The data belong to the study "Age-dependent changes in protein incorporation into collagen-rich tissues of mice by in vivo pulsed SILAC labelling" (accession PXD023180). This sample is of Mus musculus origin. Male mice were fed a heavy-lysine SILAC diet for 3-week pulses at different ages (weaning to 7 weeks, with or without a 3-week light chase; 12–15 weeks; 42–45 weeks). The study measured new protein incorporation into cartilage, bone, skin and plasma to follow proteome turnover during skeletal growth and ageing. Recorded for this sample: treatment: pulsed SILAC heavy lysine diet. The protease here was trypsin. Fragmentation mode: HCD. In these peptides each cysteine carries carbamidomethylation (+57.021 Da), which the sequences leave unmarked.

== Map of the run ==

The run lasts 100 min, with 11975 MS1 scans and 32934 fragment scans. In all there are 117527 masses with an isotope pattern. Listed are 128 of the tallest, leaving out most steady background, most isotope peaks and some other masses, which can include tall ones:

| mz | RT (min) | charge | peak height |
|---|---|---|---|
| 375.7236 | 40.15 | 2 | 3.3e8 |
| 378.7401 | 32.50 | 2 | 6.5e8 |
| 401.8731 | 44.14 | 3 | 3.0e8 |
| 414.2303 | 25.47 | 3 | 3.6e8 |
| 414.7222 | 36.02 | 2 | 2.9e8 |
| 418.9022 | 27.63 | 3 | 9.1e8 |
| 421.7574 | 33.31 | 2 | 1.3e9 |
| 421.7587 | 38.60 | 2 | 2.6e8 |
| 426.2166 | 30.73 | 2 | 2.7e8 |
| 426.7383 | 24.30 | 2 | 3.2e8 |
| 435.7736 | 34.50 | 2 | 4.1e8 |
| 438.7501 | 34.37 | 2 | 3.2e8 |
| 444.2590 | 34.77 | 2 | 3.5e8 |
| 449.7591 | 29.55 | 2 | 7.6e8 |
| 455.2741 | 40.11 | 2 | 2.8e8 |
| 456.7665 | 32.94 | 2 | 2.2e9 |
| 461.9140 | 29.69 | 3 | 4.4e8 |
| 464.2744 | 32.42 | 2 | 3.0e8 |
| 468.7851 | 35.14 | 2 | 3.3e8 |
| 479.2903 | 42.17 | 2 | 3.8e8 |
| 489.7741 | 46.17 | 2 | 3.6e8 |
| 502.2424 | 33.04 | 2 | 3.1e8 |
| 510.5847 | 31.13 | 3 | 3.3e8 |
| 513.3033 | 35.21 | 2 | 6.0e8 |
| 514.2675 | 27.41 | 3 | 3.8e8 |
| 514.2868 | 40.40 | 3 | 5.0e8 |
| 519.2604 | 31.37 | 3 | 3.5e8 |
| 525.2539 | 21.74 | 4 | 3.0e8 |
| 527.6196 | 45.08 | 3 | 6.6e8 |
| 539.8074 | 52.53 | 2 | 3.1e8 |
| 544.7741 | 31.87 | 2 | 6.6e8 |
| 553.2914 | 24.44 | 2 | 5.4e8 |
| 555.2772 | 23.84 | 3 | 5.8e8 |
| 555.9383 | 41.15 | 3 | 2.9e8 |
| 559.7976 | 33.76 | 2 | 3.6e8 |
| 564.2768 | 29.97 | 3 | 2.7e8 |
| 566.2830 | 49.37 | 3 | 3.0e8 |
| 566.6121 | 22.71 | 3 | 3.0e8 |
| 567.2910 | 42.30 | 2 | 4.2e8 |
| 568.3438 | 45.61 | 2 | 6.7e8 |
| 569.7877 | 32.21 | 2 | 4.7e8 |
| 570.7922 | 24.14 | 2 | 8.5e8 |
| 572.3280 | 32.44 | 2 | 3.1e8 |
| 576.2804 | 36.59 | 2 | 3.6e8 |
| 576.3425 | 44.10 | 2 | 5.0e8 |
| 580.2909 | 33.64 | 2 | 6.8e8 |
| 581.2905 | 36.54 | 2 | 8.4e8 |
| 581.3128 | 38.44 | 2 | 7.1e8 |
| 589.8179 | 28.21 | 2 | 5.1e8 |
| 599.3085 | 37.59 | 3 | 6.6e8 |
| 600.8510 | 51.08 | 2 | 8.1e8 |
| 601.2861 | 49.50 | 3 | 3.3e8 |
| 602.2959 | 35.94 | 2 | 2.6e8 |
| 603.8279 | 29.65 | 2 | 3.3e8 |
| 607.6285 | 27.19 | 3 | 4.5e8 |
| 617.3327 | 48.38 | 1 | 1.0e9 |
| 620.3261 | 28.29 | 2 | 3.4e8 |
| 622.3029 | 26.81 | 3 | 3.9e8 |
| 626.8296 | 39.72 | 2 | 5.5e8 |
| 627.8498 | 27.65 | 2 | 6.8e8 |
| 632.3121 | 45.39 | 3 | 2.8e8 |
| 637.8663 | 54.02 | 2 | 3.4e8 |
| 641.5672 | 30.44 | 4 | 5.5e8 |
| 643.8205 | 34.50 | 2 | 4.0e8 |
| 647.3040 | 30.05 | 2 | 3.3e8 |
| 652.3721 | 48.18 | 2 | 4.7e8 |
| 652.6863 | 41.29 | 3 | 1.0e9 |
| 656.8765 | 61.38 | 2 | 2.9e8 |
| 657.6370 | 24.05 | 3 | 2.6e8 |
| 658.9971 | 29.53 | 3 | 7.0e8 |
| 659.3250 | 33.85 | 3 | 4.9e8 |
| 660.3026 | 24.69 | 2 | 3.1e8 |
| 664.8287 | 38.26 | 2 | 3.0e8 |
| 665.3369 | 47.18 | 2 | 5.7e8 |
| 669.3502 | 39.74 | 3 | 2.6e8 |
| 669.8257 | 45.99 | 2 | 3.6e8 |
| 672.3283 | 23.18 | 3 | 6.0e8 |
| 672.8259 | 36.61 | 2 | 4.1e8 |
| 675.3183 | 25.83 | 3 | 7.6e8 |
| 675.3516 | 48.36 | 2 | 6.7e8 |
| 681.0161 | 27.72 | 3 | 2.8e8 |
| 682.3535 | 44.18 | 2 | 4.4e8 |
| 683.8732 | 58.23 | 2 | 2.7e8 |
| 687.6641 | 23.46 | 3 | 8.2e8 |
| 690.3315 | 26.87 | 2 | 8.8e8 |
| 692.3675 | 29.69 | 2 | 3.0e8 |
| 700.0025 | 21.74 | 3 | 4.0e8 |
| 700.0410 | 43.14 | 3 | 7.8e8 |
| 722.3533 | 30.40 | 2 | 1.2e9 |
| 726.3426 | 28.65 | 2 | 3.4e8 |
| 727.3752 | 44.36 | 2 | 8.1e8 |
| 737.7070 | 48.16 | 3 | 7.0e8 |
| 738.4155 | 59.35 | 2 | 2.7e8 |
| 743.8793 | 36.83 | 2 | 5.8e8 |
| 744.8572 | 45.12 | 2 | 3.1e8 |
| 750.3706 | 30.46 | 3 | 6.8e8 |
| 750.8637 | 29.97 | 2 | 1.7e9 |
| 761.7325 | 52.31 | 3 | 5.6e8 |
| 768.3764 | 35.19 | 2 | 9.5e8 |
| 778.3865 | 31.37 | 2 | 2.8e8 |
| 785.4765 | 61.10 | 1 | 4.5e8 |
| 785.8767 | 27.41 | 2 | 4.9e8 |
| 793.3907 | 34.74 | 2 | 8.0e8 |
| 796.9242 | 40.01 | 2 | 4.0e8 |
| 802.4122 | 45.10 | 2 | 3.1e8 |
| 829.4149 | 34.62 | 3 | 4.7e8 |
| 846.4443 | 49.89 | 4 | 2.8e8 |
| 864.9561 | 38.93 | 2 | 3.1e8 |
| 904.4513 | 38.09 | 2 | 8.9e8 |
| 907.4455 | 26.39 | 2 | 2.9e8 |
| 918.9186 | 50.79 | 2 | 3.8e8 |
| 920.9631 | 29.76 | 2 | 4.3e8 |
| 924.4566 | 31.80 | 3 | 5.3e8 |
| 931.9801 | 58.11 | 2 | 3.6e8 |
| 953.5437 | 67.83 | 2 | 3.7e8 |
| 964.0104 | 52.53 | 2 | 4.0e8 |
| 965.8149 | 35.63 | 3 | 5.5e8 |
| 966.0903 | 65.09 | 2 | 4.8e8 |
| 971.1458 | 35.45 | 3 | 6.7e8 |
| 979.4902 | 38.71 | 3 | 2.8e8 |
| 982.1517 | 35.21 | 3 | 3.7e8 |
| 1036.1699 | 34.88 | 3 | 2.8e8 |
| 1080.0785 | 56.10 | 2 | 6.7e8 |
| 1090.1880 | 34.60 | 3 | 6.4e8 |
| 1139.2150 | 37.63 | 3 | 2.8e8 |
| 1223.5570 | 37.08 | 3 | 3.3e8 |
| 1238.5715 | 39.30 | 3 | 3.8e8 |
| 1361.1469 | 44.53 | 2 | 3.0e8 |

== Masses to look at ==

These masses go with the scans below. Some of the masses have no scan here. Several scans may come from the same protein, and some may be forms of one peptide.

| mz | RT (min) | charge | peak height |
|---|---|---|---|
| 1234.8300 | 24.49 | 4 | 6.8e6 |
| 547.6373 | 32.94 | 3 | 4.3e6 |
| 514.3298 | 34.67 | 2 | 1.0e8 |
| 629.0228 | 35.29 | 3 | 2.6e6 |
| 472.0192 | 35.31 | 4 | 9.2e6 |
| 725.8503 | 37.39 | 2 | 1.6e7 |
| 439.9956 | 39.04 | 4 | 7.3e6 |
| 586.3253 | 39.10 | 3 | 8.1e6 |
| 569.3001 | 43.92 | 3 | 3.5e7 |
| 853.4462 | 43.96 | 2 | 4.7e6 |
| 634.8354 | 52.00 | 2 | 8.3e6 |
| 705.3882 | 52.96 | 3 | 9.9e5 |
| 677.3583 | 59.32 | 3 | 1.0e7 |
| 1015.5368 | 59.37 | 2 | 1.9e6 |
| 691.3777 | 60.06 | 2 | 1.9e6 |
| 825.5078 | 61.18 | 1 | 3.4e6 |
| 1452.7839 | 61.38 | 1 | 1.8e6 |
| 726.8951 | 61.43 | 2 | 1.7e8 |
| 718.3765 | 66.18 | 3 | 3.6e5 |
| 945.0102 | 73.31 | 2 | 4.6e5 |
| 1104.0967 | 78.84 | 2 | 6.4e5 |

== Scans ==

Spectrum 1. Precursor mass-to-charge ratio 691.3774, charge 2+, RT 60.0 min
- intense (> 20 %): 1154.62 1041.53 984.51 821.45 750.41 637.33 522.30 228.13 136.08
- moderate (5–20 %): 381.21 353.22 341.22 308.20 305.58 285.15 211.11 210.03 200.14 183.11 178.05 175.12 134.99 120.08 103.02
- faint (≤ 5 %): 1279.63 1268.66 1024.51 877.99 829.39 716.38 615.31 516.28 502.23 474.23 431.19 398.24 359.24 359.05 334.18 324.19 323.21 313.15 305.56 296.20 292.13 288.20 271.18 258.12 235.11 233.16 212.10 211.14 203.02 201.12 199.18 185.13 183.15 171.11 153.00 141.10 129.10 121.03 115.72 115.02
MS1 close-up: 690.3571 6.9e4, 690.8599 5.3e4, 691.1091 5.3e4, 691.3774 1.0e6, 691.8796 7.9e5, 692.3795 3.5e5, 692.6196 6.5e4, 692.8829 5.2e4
Annotation:
175.12	y1 +R
288.20	y2 +L
359.24	y3 +A
522.30	y4 +Y
637.33	y5 +D
750.41	y6 +L
821.45	y7 +A
984.51	y8 +Y
1041.53	y9 +G
1154.62	y10 +L
1268.66	y11 +N
228.13	b2 +LN
341.22	b3 +L
398.24	b4 +G
271.18	y2-NH3
1024.51	y9-NH3
211.11	b2-NH3
323.21	b3-H2O
324.19	b3-NH3
381.21	b4-NH3
615.31	b6-NH3
200.14	a2
171.11	internal-LG
185.13	internal-AL
235.11	internal-YA
285.15	internal-NLG
292.13	internal-GYA
334.18	internal-LGY
136.08	imm Y
Peptide call: LNLGYALDYALR, secure
From: Collagen alpha-3(VI) chain (Col6a3, E9PWQ3)

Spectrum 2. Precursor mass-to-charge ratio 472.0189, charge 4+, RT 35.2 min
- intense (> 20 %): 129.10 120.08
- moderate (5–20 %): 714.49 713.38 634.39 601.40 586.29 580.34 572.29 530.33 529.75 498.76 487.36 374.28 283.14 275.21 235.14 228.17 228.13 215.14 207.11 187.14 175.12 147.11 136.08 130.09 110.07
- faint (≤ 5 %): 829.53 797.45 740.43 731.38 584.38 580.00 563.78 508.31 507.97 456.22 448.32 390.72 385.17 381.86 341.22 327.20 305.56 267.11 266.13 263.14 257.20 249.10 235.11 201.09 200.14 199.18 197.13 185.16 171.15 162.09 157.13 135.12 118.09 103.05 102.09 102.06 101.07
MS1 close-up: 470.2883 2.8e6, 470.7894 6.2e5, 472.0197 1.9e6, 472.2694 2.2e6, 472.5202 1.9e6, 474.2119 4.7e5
Annotation:
147.11	y1 +K
275.21	y2 +K
374.28	y3 +V
487.36	y4 +L
601.40	y5 +N
714.49	y6 +L
507.97	y13 3+
580.00	y15 3+ +SE
235.11	b2 +FS
529.75	b9 2+
586.29	b10 2+ +I
129.10	y1-H2O
130.09	y1-NH3
257.20	y2-H2O
584.38	y5-NH3
456.22	b8-H2O 2+
207.11	a2
200.14	internal-KA
201.09	internal-AE
228.13	internal-LN
228.17	internal-VK
249.10	internal-EH-H2O
266.13	internal-HQ
267.11	internal-EH
327.20	internal-NLV
341.22	internal-ILN
101.07	imm Q
102.06	imm E
110.07	imm H
120.08	imm F
508.31	y13 3+ 13C
580.34	y15 3+ 13C
Peptide call: FSEHQTKAEILNLVKK, secure
From: Collagen alpha-3(VI) chain (Col6a3, E9PWQ3)

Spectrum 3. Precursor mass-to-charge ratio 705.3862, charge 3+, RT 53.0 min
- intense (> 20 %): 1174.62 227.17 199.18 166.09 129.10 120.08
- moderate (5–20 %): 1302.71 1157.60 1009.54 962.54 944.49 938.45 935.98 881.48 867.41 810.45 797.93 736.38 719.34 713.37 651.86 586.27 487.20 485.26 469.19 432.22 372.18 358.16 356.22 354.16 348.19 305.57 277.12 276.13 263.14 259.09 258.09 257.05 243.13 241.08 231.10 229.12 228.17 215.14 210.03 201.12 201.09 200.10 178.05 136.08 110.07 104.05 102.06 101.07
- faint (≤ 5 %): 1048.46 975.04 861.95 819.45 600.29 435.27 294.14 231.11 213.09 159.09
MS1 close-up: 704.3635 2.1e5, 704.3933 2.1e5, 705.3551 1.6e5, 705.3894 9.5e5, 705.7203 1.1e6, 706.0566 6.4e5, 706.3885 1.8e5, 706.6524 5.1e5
Annotation:
166.09	y1 +F
294.14	y2 +Q
962.54	y9
1174.62	y11 +PD
1302.71	y12 +K
651.86	y12 2+
944.49	y17 2+
227.17	b2 +II
356.22	b3 +E
485.26	b4 +E
713.37	b6 +LD
975.04	b18 2+
276.13	y2-H2O
277.12	y2-NH3
1157.60	y11-NH3
935.98	y17-NH3 2+
199.18	a2
200.10	internal-AQ
201.12	internal-LD-CO
213.09	internal-PD
215.14	internal-IE-CO
228.17	internal-VK
229.12	internal-LD
231.10	internal-EE-CO
241.08	internal-EE-H2O
243.13	internal-IE
259.09	internal-EE
354.16	internal-IEE-H2O
358.16	internal-ELD
372.18	internal-IEE
487.20	internal-EELD
101.07	imm Q
102.06	imm E
120.08	imm F
Peptide call: IIEELDVKPDGTRVAIAQF, secure
From: Collagen alpha-3(VI) chain (Col6a3, E9PWQ3)

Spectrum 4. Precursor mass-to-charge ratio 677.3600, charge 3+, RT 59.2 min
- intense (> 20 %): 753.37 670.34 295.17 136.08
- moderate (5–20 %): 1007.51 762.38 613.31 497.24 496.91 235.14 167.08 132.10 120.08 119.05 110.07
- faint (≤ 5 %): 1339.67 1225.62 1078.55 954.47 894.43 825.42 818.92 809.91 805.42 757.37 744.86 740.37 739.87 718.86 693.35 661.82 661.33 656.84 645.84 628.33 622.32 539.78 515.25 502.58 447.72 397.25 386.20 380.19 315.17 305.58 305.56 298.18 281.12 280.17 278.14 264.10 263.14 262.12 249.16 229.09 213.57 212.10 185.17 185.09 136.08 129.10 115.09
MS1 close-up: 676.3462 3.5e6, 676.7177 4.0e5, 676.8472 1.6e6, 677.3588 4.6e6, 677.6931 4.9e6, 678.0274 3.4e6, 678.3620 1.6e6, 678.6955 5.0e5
Annotation:
132.10	y1 +L
295.17	y2 +Y
315.17	b3 +ADK
386.20	b4 +A
515.25	b5 +E
628.33	b6 +L
757.37	b7 +E
894.43	b8 +H
447.72	b8 2+
1007.51	b9 +I
1078.55	b10 +A
539.78	b10 2+
1225.62	b11 +F
613.31	b11 2+
1339.67	b12 +N
670.34	b12 2+
718.86	b13 2+ +P
762.38	b14 2+ +S
818.92	b15 2+ +L
693.35	y12-NH3 2+
185.09	b4-NH3 2+
661.33	b12-H2O 2+
661.82	b12-NH3 2+
753.37	b14-H2O 2+
809.91	b15-H2O 2+
212.10	internal-NP
235.14	internal-VY-CO
262.12	internal-FN
263.14	internal-VY
280.17	internal-PSL-H2O
298.18	internal-PSL
380.19	internal-LEH
397.25	internal-PSLV
110.07	imm H
120.08	imm F
136.08	imm Y
Peptide call: ADKAELEHIAFNPSLVYL, secure
From: Collagen alpha-3(VI) chain (Col6a3, E9PWQ3)

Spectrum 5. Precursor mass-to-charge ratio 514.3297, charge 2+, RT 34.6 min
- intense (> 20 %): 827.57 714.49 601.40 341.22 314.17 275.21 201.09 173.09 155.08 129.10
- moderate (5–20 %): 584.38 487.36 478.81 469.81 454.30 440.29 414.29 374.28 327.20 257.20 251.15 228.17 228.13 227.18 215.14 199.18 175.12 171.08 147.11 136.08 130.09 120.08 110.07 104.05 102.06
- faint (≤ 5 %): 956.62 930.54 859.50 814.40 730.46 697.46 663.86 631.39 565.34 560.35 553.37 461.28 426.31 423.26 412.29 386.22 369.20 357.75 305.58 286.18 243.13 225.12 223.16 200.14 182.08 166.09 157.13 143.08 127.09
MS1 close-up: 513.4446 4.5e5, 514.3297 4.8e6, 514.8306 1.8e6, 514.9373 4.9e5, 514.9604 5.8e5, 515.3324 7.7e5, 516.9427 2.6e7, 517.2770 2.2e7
Compared with scan 2, this peptide measures about 857.40 Da lighter. Shared peaks include scan 2's y1, y2, y3, y4, y5 and y6.
Annotation:
147.11	y1 +K
275.21	y2 +K
374.28	y3 +V
487.36	y4 +L
601.40	y5 +N
714.49	y6 +L
357.75	y6 2+
827.57	y7 +I
414.29	y7 2+
956.62	y8 +E
478.81	y8 2+
201.09	b2 +AE
314.17	b3 +I
129.10	y1-H2O
130.09	y1-NH3
257.20	y2-H2O
584.38	y5-NH3
697.46	y6-NH3
469.81	y8-H2O 2+
173.09	a2
286.18	a3
199.18	internal-IL-CO
200.14	internal-LN-CO
215.14	internal-EI-CO
225.12	internal-EI-H2O
227.18	internal-IL
228.13	internal-LN
228.17	internal-VK
243.13	internal-EI
327.20	internal-NLV
341.22	internal-ILN
440.29	internal-LNLV
454.30	internal-ILNL
102.06	imm E
Peptide call: AEILNLVKK, secure
From: Collagen alpha-3(VI) chain (Col6a3, E9PWQ3)

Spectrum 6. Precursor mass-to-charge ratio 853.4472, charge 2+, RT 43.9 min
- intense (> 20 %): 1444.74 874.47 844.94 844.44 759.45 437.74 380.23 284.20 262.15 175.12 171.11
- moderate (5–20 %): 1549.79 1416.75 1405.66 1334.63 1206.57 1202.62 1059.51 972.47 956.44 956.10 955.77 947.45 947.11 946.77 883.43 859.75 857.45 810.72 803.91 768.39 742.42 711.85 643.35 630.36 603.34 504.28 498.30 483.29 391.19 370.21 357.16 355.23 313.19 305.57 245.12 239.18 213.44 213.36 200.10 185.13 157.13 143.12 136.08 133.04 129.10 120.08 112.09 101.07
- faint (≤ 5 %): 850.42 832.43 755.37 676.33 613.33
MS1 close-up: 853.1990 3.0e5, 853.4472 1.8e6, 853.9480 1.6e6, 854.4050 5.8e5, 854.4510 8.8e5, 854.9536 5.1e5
Annotation:
175.12	y1 +R
262.15	y2 +S
391.19	y3 +E
504.28	y4 +L
759.45	y6 +VR
874.47	y7 +D
437.74	y7 2+
676.33	y11 2+
711.85	y12 2+ +A
768.39	y13 2+ +I
803.91	y14 2+ +A
171.11	b2 +VA
284.20	b3 +I
355.23	b4 +A
483.29	b5 +Q
630.36	b6 +F
947.45	b9 +SDD
1202.62	b11 +VR
1444.74	b13 +LE
245.12	y2-NH3
643.35	y5-NH3
742.42	y6-NH3
857.45	y7-NH3
972.47	y8-NH3
1059.51	y9-NH3
1206.57	y10-NH3
1334.63	y11-NH3
1405.66	y12-NH3
613.33	b6-NH3
143.12	a2
1416.75	a13
844.44	prec-H2O 2+
844.94	prec-NH3 2+
157.13	internal-AI-CO
185.13	internal-AI
200.10	internal-AQ
313.19	internal-IAQ
498.30	internal-VRLE
101.07	imm Q
112.09	imm R-NH3
120.08	imm F
Peptide call: VAIAQFSDDVRLESR, secure
From: Collagen alpha-3(VI) chain (Col6a3, E9PWQ3)

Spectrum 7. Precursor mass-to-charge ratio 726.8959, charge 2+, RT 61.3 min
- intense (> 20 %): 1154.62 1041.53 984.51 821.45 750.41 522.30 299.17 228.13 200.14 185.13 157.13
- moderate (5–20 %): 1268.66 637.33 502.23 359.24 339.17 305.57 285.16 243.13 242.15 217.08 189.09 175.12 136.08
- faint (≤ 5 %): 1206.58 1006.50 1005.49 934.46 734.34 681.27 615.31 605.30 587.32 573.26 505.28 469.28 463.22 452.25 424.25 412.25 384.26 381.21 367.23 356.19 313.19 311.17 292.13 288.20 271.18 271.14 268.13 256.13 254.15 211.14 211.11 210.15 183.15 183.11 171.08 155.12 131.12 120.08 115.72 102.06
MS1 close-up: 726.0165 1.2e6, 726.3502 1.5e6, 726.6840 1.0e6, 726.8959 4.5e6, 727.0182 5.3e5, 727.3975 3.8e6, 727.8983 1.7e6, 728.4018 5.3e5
Relative to scan 1, the neutral mass is about 71.04 Da heavier. The peaks in common include scan 1's y4, y5, y6, y7, y8, y9, y10 and y11. Shifted by that mass: scan 1's b2 to 299.17 (b3 here), b3 to 412.25 (b4 here), b4 to 469.28 (b5 here).
Annotation:
175.12	y1 +R
288.20	y2 +L
359.24	y3 +A
522.30	y4 +Y
637.33	y5 +D
750.41	y6 +L
821.45	y7 +A
984.51	y8 +Y
1041.53	y9 +G
1154.62	y10 +L
1268.66	y11 +N
185.13	b2 +AL
299.17	b3 +N
412.25	b4 +L
469.28	b5 +G
505.28	y4-NH3
452.25	b5-NH3
615.31	b6-NH3
157.13	a2
271.18	a3
384.26	a4
200.14	internal-LN-CO
228.13	internal-LN
285.16	internal-NLG
292.13	internal-GYA
463.22	internal-YALD
136.08	imm Y
Peptide call: ALNLGYALDYALR, secure
From: Collagen alpha-3(VI) chain (Col6a3, E9PWQ3)

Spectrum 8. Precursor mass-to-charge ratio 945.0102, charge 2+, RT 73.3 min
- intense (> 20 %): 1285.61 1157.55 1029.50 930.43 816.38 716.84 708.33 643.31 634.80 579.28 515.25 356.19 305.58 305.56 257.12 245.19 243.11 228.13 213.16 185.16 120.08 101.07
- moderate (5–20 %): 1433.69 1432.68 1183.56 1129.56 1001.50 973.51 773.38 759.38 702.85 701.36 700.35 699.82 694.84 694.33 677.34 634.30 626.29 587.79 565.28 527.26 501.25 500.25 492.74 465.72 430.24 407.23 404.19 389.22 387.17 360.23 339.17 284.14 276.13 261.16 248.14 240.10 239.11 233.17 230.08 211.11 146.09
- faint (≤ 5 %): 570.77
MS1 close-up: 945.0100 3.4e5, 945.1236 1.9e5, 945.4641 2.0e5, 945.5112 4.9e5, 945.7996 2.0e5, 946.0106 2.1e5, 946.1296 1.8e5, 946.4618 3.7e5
Annotation:
245.19	y2 +LL
701.36	b7
816.38	b8 +D
930.43	b9 +N
465.72	b9 2+
1029.50	b10 +V
515.25	b10 2+
1157.55	b11 +Q
579.28	b11 2+
1285.61	b12 +Q
643.31	b12 2+
1432.68	b13 +F
716.84	b13 2+
773.38	b14 2+ +L
570.77	b11-NH3 2+
634.30	b12-H2O 2+
634.80	b12-NH3 2+
708.33	b13-NH3 2+
1001.50	a10
1129.56	a11
185.16	internal-LV-CO
213.16	internal-LV
228.13	internal-VQ
230.08	internal-DN
233.17	internal-FL-CO
248.14	internal-QF-CO
257.12	internal-QQ
261.16	internal-FL
276.13	internal-QF
356.19	internal-VQQ
360.23	internal-FLV
389.22	internal-QFL
404.19	internal-QQF
101.07	imm Q
120.08	imm F
1433.69	b13 13C
Peptide call: SAGSRIEDNVQQFLVLL, secure
From: Collagen alpha-3(VI) chain (Col6a3, E9PWQ3)

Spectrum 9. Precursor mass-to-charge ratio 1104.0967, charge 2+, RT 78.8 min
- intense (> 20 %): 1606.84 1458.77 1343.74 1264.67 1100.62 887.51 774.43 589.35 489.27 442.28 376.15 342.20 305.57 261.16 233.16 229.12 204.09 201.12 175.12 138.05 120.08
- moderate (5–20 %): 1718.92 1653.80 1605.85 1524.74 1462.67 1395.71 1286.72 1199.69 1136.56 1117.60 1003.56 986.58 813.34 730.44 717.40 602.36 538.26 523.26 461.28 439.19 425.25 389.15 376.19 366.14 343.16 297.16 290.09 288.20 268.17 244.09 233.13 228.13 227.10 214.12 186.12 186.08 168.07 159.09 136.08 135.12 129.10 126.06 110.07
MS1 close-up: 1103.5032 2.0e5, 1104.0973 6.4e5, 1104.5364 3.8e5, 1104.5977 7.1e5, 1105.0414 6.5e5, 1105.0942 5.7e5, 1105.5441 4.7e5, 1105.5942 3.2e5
Annotation:
175.12	y1 +R
442.28	y4 +PAV
589.35	y5 +F
717.40	y6 +Q
774.43	y7 +G
887.51	y8 +L
986.58	y9 +V
1100.62	y10 +N
1199.69	y11 +V
1286.72	y12 +S
1343.74	y13 +G
1458.77	y14 +D
1605.85	y15 +F
1718.92	y16 +L
229.12	b2 +DI
342.20	b3 +L
489.27	b4 +F
602.36	b5 +L
425.25	y4-NH3
201.12	a2
461.28	a4
186.12	internal-VN-CO
214.12	internal-VN
233.16	internal-LF-CO
261.16	internal-LF
268.17	internal-PAV
376.19	internal-LFD
523.26	internal-FLFD
120.08	imm F
1606.84	y15 13C
Peptide call: DILFLFDGSVNVLGQFPAVR, secure
From: Collagen alpha-3(VI) chain (Col6a3, E9PWQ3)

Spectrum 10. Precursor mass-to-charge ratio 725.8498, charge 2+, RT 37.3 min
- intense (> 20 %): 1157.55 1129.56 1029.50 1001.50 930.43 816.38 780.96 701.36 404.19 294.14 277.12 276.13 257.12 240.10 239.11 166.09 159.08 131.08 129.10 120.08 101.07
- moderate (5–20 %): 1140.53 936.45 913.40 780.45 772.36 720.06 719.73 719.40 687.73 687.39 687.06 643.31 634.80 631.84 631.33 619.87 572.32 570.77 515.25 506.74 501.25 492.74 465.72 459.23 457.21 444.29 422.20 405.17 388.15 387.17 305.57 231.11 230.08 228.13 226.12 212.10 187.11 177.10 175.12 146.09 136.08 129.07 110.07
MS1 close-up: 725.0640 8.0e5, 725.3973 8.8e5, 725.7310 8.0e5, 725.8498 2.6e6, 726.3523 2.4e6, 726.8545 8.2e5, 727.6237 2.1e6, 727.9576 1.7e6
Compared with scan 8, this peptide measures about 438.32 Da lighter. The peaks in common include that scan's b7, b8, b9, b9 2+, b10, b10 2+, b11 and b12 2+.
Annotation:
166.09	y1 +F
294.14	y2 +Q
422.20	y3 +Q
159.08	b2 +SA
459.23	b5 +GSR
572.32	b6 +I
701.36	b7 +E
816.38	b8 +D
930.43	b9 +N
465.72	b9 2+
1029.50	b10 +V
515.25	b10 2+
1157.55	b11 +Q
643.31	b12 2+ +Q
276.13	y2-H2O
277.12	y2-NH3
404.19	y3-H2O
405.17	y3-NH3
913.40	b9-NH3
457.21	b9-NH3 2+
506.74	b10-NH3 2+
1140.53	b11-NH3
570.77	b11-NH3 2+
634.80	b12-NH3 2+
131.08	a2
1001.50	a10
1129.56	a11
129.07	internal-AG
228.13	internal-VQ
230.08	internal-DN
257.12	internal-QQ
101.07	imm Q
120.08	imm F
Peptide call: SAGSRIEDNVQQF, secure
From: Collagen alpha-3(VI) chain (Col6a3, E9PWQ3)

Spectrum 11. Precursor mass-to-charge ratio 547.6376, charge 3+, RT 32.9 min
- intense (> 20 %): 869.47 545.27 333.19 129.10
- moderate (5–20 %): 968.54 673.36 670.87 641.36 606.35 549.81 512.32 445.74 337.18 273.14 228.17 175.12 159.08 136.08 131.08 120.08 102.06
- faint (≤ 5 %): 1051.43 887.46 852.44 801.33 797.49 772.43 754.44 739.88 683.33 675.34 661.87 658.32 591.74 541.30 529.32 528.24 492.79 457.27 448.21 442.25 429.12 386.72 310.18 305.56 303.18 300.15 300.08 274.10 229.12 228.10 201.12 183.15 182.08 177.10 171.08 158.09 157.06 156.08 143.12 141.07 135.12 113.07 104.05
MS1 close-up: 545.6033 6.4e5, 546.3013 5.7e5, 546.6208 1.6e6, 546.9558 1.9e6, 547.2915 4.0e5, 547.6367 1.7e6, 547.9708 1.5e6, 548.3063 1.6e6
Annotation:
175.12	y1 +R
333.19	y3 +GT
448.21	y4 +D
545.27	y5 +P
273.14	y5 2+
673.36	y6 +K
337.18	y6 2+
772.43	y7 +V
386.72	y7 2+
887.46	y8 +D
512.32	b4
641.36	b5 +E
754.44	b6 +L
869.47	b7 +D
968.54	b8 +V
158.09	y1-NH3
528.24	y5-NH3
852.44	b7-NH3
131.08	internal-GT-CO
141.07	internal-GT-H2O
159.08	internal-GT
201.12	internal-LD-CO
228.17	internal-VK
229.12	internal-LD
274.10	internal-DGT
102.06	imm E
Peptide call: RIIEELDVKPDGTR, secure
From: Collagen alpha-3(VI) chain (Col6a3, E9PWQ3)

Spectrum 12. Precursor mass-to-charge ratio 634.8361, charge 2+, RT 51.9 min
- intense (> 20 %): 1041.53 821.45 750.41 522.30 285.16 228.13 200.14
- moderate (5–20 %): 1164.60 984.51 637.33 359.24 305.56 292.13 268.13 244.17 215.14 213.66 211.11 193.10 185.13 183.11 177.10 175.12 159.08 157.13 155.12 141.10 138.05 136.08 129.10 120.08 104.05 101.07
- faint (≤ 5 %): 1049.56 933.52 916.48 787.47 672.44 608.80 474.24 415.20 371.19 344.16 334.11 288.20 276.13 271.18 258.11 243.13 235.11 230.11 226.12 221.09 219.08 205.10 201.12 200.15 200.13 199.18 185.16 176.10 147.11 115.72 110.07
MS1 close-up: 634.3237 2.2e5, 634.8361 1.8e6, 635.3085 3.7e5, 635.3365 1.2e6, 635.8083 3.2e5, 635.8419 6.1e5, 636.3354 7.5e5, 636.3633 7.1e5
Compared with scan 1, this peptide measures about 113.08 Da lighter. The peaks in common include scan 1's y2, y3, y4, y5, y6, y7, y8 and y9. Shifted by that mass: that scan's b3 to 228.13 (b2 here), b4 to 285.16 (b3 here).
Annotation:
175.12	y1 +R
288.20	y2 +L
359.24	y3 +A
522.30	y4 +Y
637.33	y5 +D
750.41	y6 +L
821.45	y7 +A
984.51	y8 +Y
1041.53	y9 +G
228.13	b2 +NL
285.16	b3 +G
271.18	y2-NH3
211.11	b2-NH3
268.13	b3-NH3
200.14	a2
157.13	internal-AL-CO
185.13	internal-AL
193.10	internal-GY-CO
221.09	internal-GY
235.11	internal-YA
292.13	internal-GYA
136.08	imm Y
Peptide call: NLGYALDYALR, secure
From: Collagen alpha-3(VI) chain (Col6a3, E9PWQ3)

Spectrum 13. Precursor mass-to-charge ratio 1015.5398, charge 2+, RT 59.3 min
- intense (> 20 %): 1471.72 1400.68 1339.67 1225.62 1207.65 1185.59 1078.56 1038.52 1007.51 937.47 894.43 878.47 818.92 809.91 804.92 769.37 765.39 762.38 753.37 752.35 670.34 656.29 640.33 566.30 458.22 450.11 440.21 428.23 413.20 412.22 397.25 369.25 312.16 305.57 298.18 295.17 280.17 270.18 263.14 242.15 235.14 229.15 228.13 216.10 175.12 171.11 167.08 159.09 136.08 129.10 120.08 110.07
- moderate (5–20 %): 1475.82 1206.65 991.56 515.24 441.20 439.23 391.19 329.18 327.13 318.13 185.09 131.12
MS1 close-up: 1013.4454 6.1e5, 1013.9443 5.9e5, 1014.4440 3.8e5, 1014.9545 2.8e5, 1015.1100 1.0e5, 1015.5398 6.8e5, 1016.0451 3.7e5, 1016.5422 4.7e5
Same neutral mass as scan 4, in a different charge state and at about the same time. Recurring here: that scan's b9, b10, b11, b12, b12 2+, b14 2+, b15 2+ and y2.
Annotation:
295.17	y2 +YL
515.24	b5
894.43	b8 +LEH
1007.51	b9 +I
1078.56	b10 +A
1225.62	b11 +F
1339.67	b12 +N
670.34	b12 2+
762.38	b14 2+ +PS
818.92	b15 2+ +L
753.37	b14-H2O 2+
809.91	b15-H2O 2+
280.17	internal-PSL-H2O
298.18	internal-PSL
329.18	internal-KAE
397.25	internal-PSLV
412.22	internal-NPSL
110.07	imm H
120.08	imm F
136.08	imm Y
Peptide call: ADKAELEHIAFNPSLVYL, probable
From: Collagen alpha-3(VI) chain (Col6a3, E9PWQ3)

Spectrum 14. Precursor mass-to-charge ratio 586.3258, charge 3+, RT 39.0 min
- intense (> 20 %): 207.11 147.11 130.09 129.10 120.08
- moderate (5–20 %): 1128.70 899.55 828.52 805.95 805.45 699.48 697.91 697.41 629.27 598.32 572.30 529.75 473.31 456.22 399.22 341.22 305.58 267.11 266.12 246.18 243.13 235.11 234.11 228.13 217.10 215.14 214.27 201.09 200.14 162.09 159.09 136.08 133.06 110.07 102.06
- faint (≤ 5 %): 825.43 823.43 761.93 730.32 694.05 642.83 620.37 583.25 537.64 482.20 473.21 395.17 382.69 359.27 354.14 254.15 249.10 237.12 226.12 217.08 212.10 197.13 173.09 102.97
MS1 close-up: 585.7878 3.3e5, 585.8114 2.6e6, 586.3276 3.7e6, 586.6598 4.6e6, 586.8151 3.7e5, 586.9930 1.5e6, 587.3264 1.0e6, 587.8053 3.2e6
Against scan 2, this peptide measures about 128.09 Da lighter. Recurring here: scan 2's b2, b9 2+ and y1. Shifted by that mass: that scan's y3 to 246.18 (y2 here), y4 to 359.27 (y3 here), y5 to 473.31 (y4 here).
Annotation:
147.11	y1 +K
246.18	y2 +V
359.27	y3 +L
473.31	y4 +N
699.48	y6 +IL
828.52	y7 +E
899.55	y8 +A
1128.70	y10 +TK
697.41	y12 2+ +HQ
761.93	y13 2+ +E
805.45	y14 2+ +S
235.11	b2 +FS
629.27	b5 +EHQ
730.32	b6 +T
529.75	b9 2+ +KAE
642.83	b11 2+ +IL
129.10	y1-H2O
130.09	y1-NH3
620.37	y11-NH3 2+
217.10	b2-H2O
456.22	b8-H2O 2+
207.11	a2
173.09	internal-AE-CO
200.14	internal-KA
201.09	internal-AE
215.14	internal-EI-CO
217.08	internal-SE
228.13	internal-LN
243.13	internal-EI
249.10	internal-EH-H2O
266.12	internal-HQ
267.11	internal-EH
341.22	internal-ILN
354.14	internal-SEH
395.17	internal-EHQ
482.20	internal-SEHQ
102.06	imm E
110.07	imm H
120.08	imm F
697.91	y12 2+ 13C
805.95	y14 2+ 13C
Peptide call: FSEHQTKAEILNLVK, secure
From: Collagen alpha-3(VI) chain (Col6a3, E9PWQ3)

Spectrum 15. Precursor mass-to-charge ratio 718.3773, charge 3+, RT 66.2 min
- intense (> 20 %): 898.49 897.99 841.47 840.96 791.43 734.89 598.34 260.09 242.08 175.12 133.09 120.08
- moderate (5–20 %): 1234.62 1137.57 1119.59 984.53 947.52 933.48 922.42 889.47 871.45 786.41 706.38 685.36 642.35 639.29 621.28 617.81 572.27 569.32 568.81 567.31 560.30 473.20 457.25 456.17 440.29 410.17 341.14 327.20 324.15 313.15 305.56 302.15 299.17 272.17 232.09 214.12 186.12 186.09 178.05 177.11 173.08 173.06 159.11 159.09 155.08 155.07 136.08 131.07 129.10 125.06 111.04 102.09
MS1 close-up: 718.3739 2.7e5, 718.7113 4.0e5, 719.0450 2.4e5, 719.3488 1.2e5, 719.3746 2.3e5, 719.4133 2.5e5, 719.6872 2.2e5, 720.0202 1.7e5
Annotation:
175.12	y1 +R
598.34	y4 +FLY
568.81	y9 2+
642.35	y10 2+ +F
706.38	y11 2+ +Q
734.89	y12 2+ +G
791.43	y13 2+ +L
840.96	y14 2+ +V
897.99	y15 2+ +N
947.52	y16 2+ +V
173.06	b2 +DG
260.09	b3 +S
473.20	b5 +VN
1119.59	y9-NH3
560.30	y9-NH3 2+
889.47	y15-NH3 2+
242.08	b3-H2O
341.14	b4-H2O
456.17	b5-NH3
232.09	a3
186.09	internal-GQ
186.12	internal-VN-CO
214.12	internal-VN
299.17	internal-LGQ
327.20	internal-NVL
120.08	imm F
136.08	imm Y
569.32	y9 2+ 13C
841.47	y14 2+ 13C
898.49	y15 2+ 13C
Peptide call: DGSVNVLGQFPAVRDFLYR, secure
From: Collagen alpha-3(VI) chain (Col6a3, E9PWQ3)

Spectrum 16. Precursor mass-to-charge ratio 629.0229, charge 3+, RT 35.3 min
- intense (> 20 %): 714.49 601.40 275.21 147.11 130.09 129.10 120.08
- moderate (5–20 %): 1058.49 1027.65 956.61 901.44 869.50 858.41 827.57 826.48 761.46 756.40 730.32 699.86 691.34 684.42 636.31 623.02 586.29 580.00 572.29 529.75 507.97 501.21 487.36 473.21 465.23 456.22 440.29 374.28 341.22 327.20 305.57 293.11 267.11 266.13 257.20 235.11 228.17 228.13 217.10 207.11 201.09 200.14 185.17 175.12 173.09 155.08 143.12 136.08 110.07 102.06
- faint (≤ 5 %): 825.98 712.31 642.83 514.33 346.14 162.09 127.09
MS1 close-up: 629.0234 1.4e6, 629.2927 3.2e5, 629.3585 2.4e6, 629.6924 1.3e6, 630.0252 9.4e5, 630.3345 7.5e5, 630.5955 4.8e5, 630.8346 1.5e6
The same neutral mass as scan 2, at another charge and at about the same time. The peaks in common include that scan's y1, y2, y3, y4, y5, y6, y13 3+ and y15 3+.
Annotation:
147.11	y1 +K
275.21	y2 +K
374.28	y3 +V
487.36	y4 +L
601.40	y5 +N
714.49	y6 +L
827.57	y7 +I
956.61	y8 +E
1027.65	y9 +A
514.33	y9 2+
761.46	y13 2+
507.97	y13 3+
825.98	y14 2+ +E
869.50	y15 2+ +S
580.00	y15 3+
235.11	b2 +FS
501.21	b4 +EH
730.32	b6 +QT
858.41	b7 +K
465.23	b8 2+ +A
1058.49	b9 +E
529.75	b9 2+
586.29	b10 2+ +I
642.83	b11 2+ +L
699.86	b12 2+ +N
756.40	b13 2+ +L
129.10	y1-H2O
130.09	y1-NH3
257.20	y2-H2O
684.42	y12-NH3 2+
217.10	b2-H2O
346.14	b3-H2O
712.31	b6-H2O
456.22	b8-H2O 2+
691.34	b12-NH3 2+
207.11	a2
473.21	a4
623.02	prec-H2O 3+
173.09	internal-AE-CO
200.14	internal-KA
201.09	internal-AE
228.13	internal-LN
228.17	internal-VK
266.13	internal-HQ
267.11	internal-EH
327.20	internal-NLV
341.22	internal-ILN
440.29	internal-LNLV
102.06	imm E
110.07	imm H
120.08	imm F
826.48	y14 2+ 13C
Peptide call: FSEHQTKAEILNLVKK, secure
From: Collagen alpha-3(VI) chain (Col6a3, E9PWQ3)

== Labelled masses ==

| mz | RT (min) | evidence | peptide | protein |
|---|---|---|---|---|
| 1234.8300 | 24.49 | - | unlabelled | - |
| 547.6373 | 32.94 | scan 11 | RIIEELDVKPDGTR | Col6a3 |
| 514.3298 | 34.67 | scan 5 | AEILNLVKK | Col6a3 |
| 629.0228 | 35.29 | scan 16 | FSEHQTKAEILNLVKK | Col6a3 |
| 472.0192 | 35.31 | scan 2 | FSEHQTKAEILNLVKK | Col6a3 |
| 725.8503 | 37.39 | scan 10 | SAGSRIEDNVQQF | Col6a3 |
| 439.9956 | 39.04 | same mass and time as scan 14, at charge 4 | FSEHQTKAEILNLVK | Col6a3 |
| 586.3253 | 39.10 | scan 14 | FSEHQTKAEILNLVK | Col6a3 |
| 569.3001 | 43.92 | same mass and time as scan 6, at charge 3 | VAIAQFSDDVRLESR | Col6a3 |
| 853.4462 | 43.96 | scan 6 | VAIAQFSDDVRLESR | Col6a3 |
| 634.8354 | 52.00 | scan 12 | NLGYALDYALR | Col6a3 |
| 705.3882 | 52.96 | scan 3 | IIEELDVKPDGTRVAIAQF | Col6a3 |
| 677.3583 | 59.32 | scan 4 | ADKAELEHIAFNPSLVYL | Col6a3 |
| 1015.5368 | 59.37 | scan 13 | ADKAELEHIAFNPSLVYL | Col6a3 |
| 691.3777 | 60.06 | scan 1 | LNLGYALDYALR | Col6a3 |
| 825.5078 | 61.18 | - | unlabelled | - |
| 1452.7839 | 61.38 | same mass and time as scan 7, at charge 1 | ALNLGYALDYALR | Col6a3 |
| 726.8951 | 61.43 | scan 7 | ALNLGYALDYALR | Col6a3 |
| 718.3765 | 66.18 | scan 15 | DGSVNVLGQFPAVRDFLYR | Col6a3 |
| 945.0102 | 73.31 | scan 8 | SAGSRIEDNVQQFLVLL | Col6a3 |
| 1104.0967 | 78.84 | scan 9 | DILFLFDGSVNVLGQFPAVR | Col6a3 |

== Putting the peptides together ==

- Scans 1, 2, 3, 4, 5, 6, 7, 8, 9, 10, 11, 12, 13, 14, 15 and 16: 14 peptides of Collagen alpha-3(VI) chain (Col6a3, E9PWQ3). These scans cover residues 780-797, 836-904, 912-924 and 930-946 of its 3284 residues.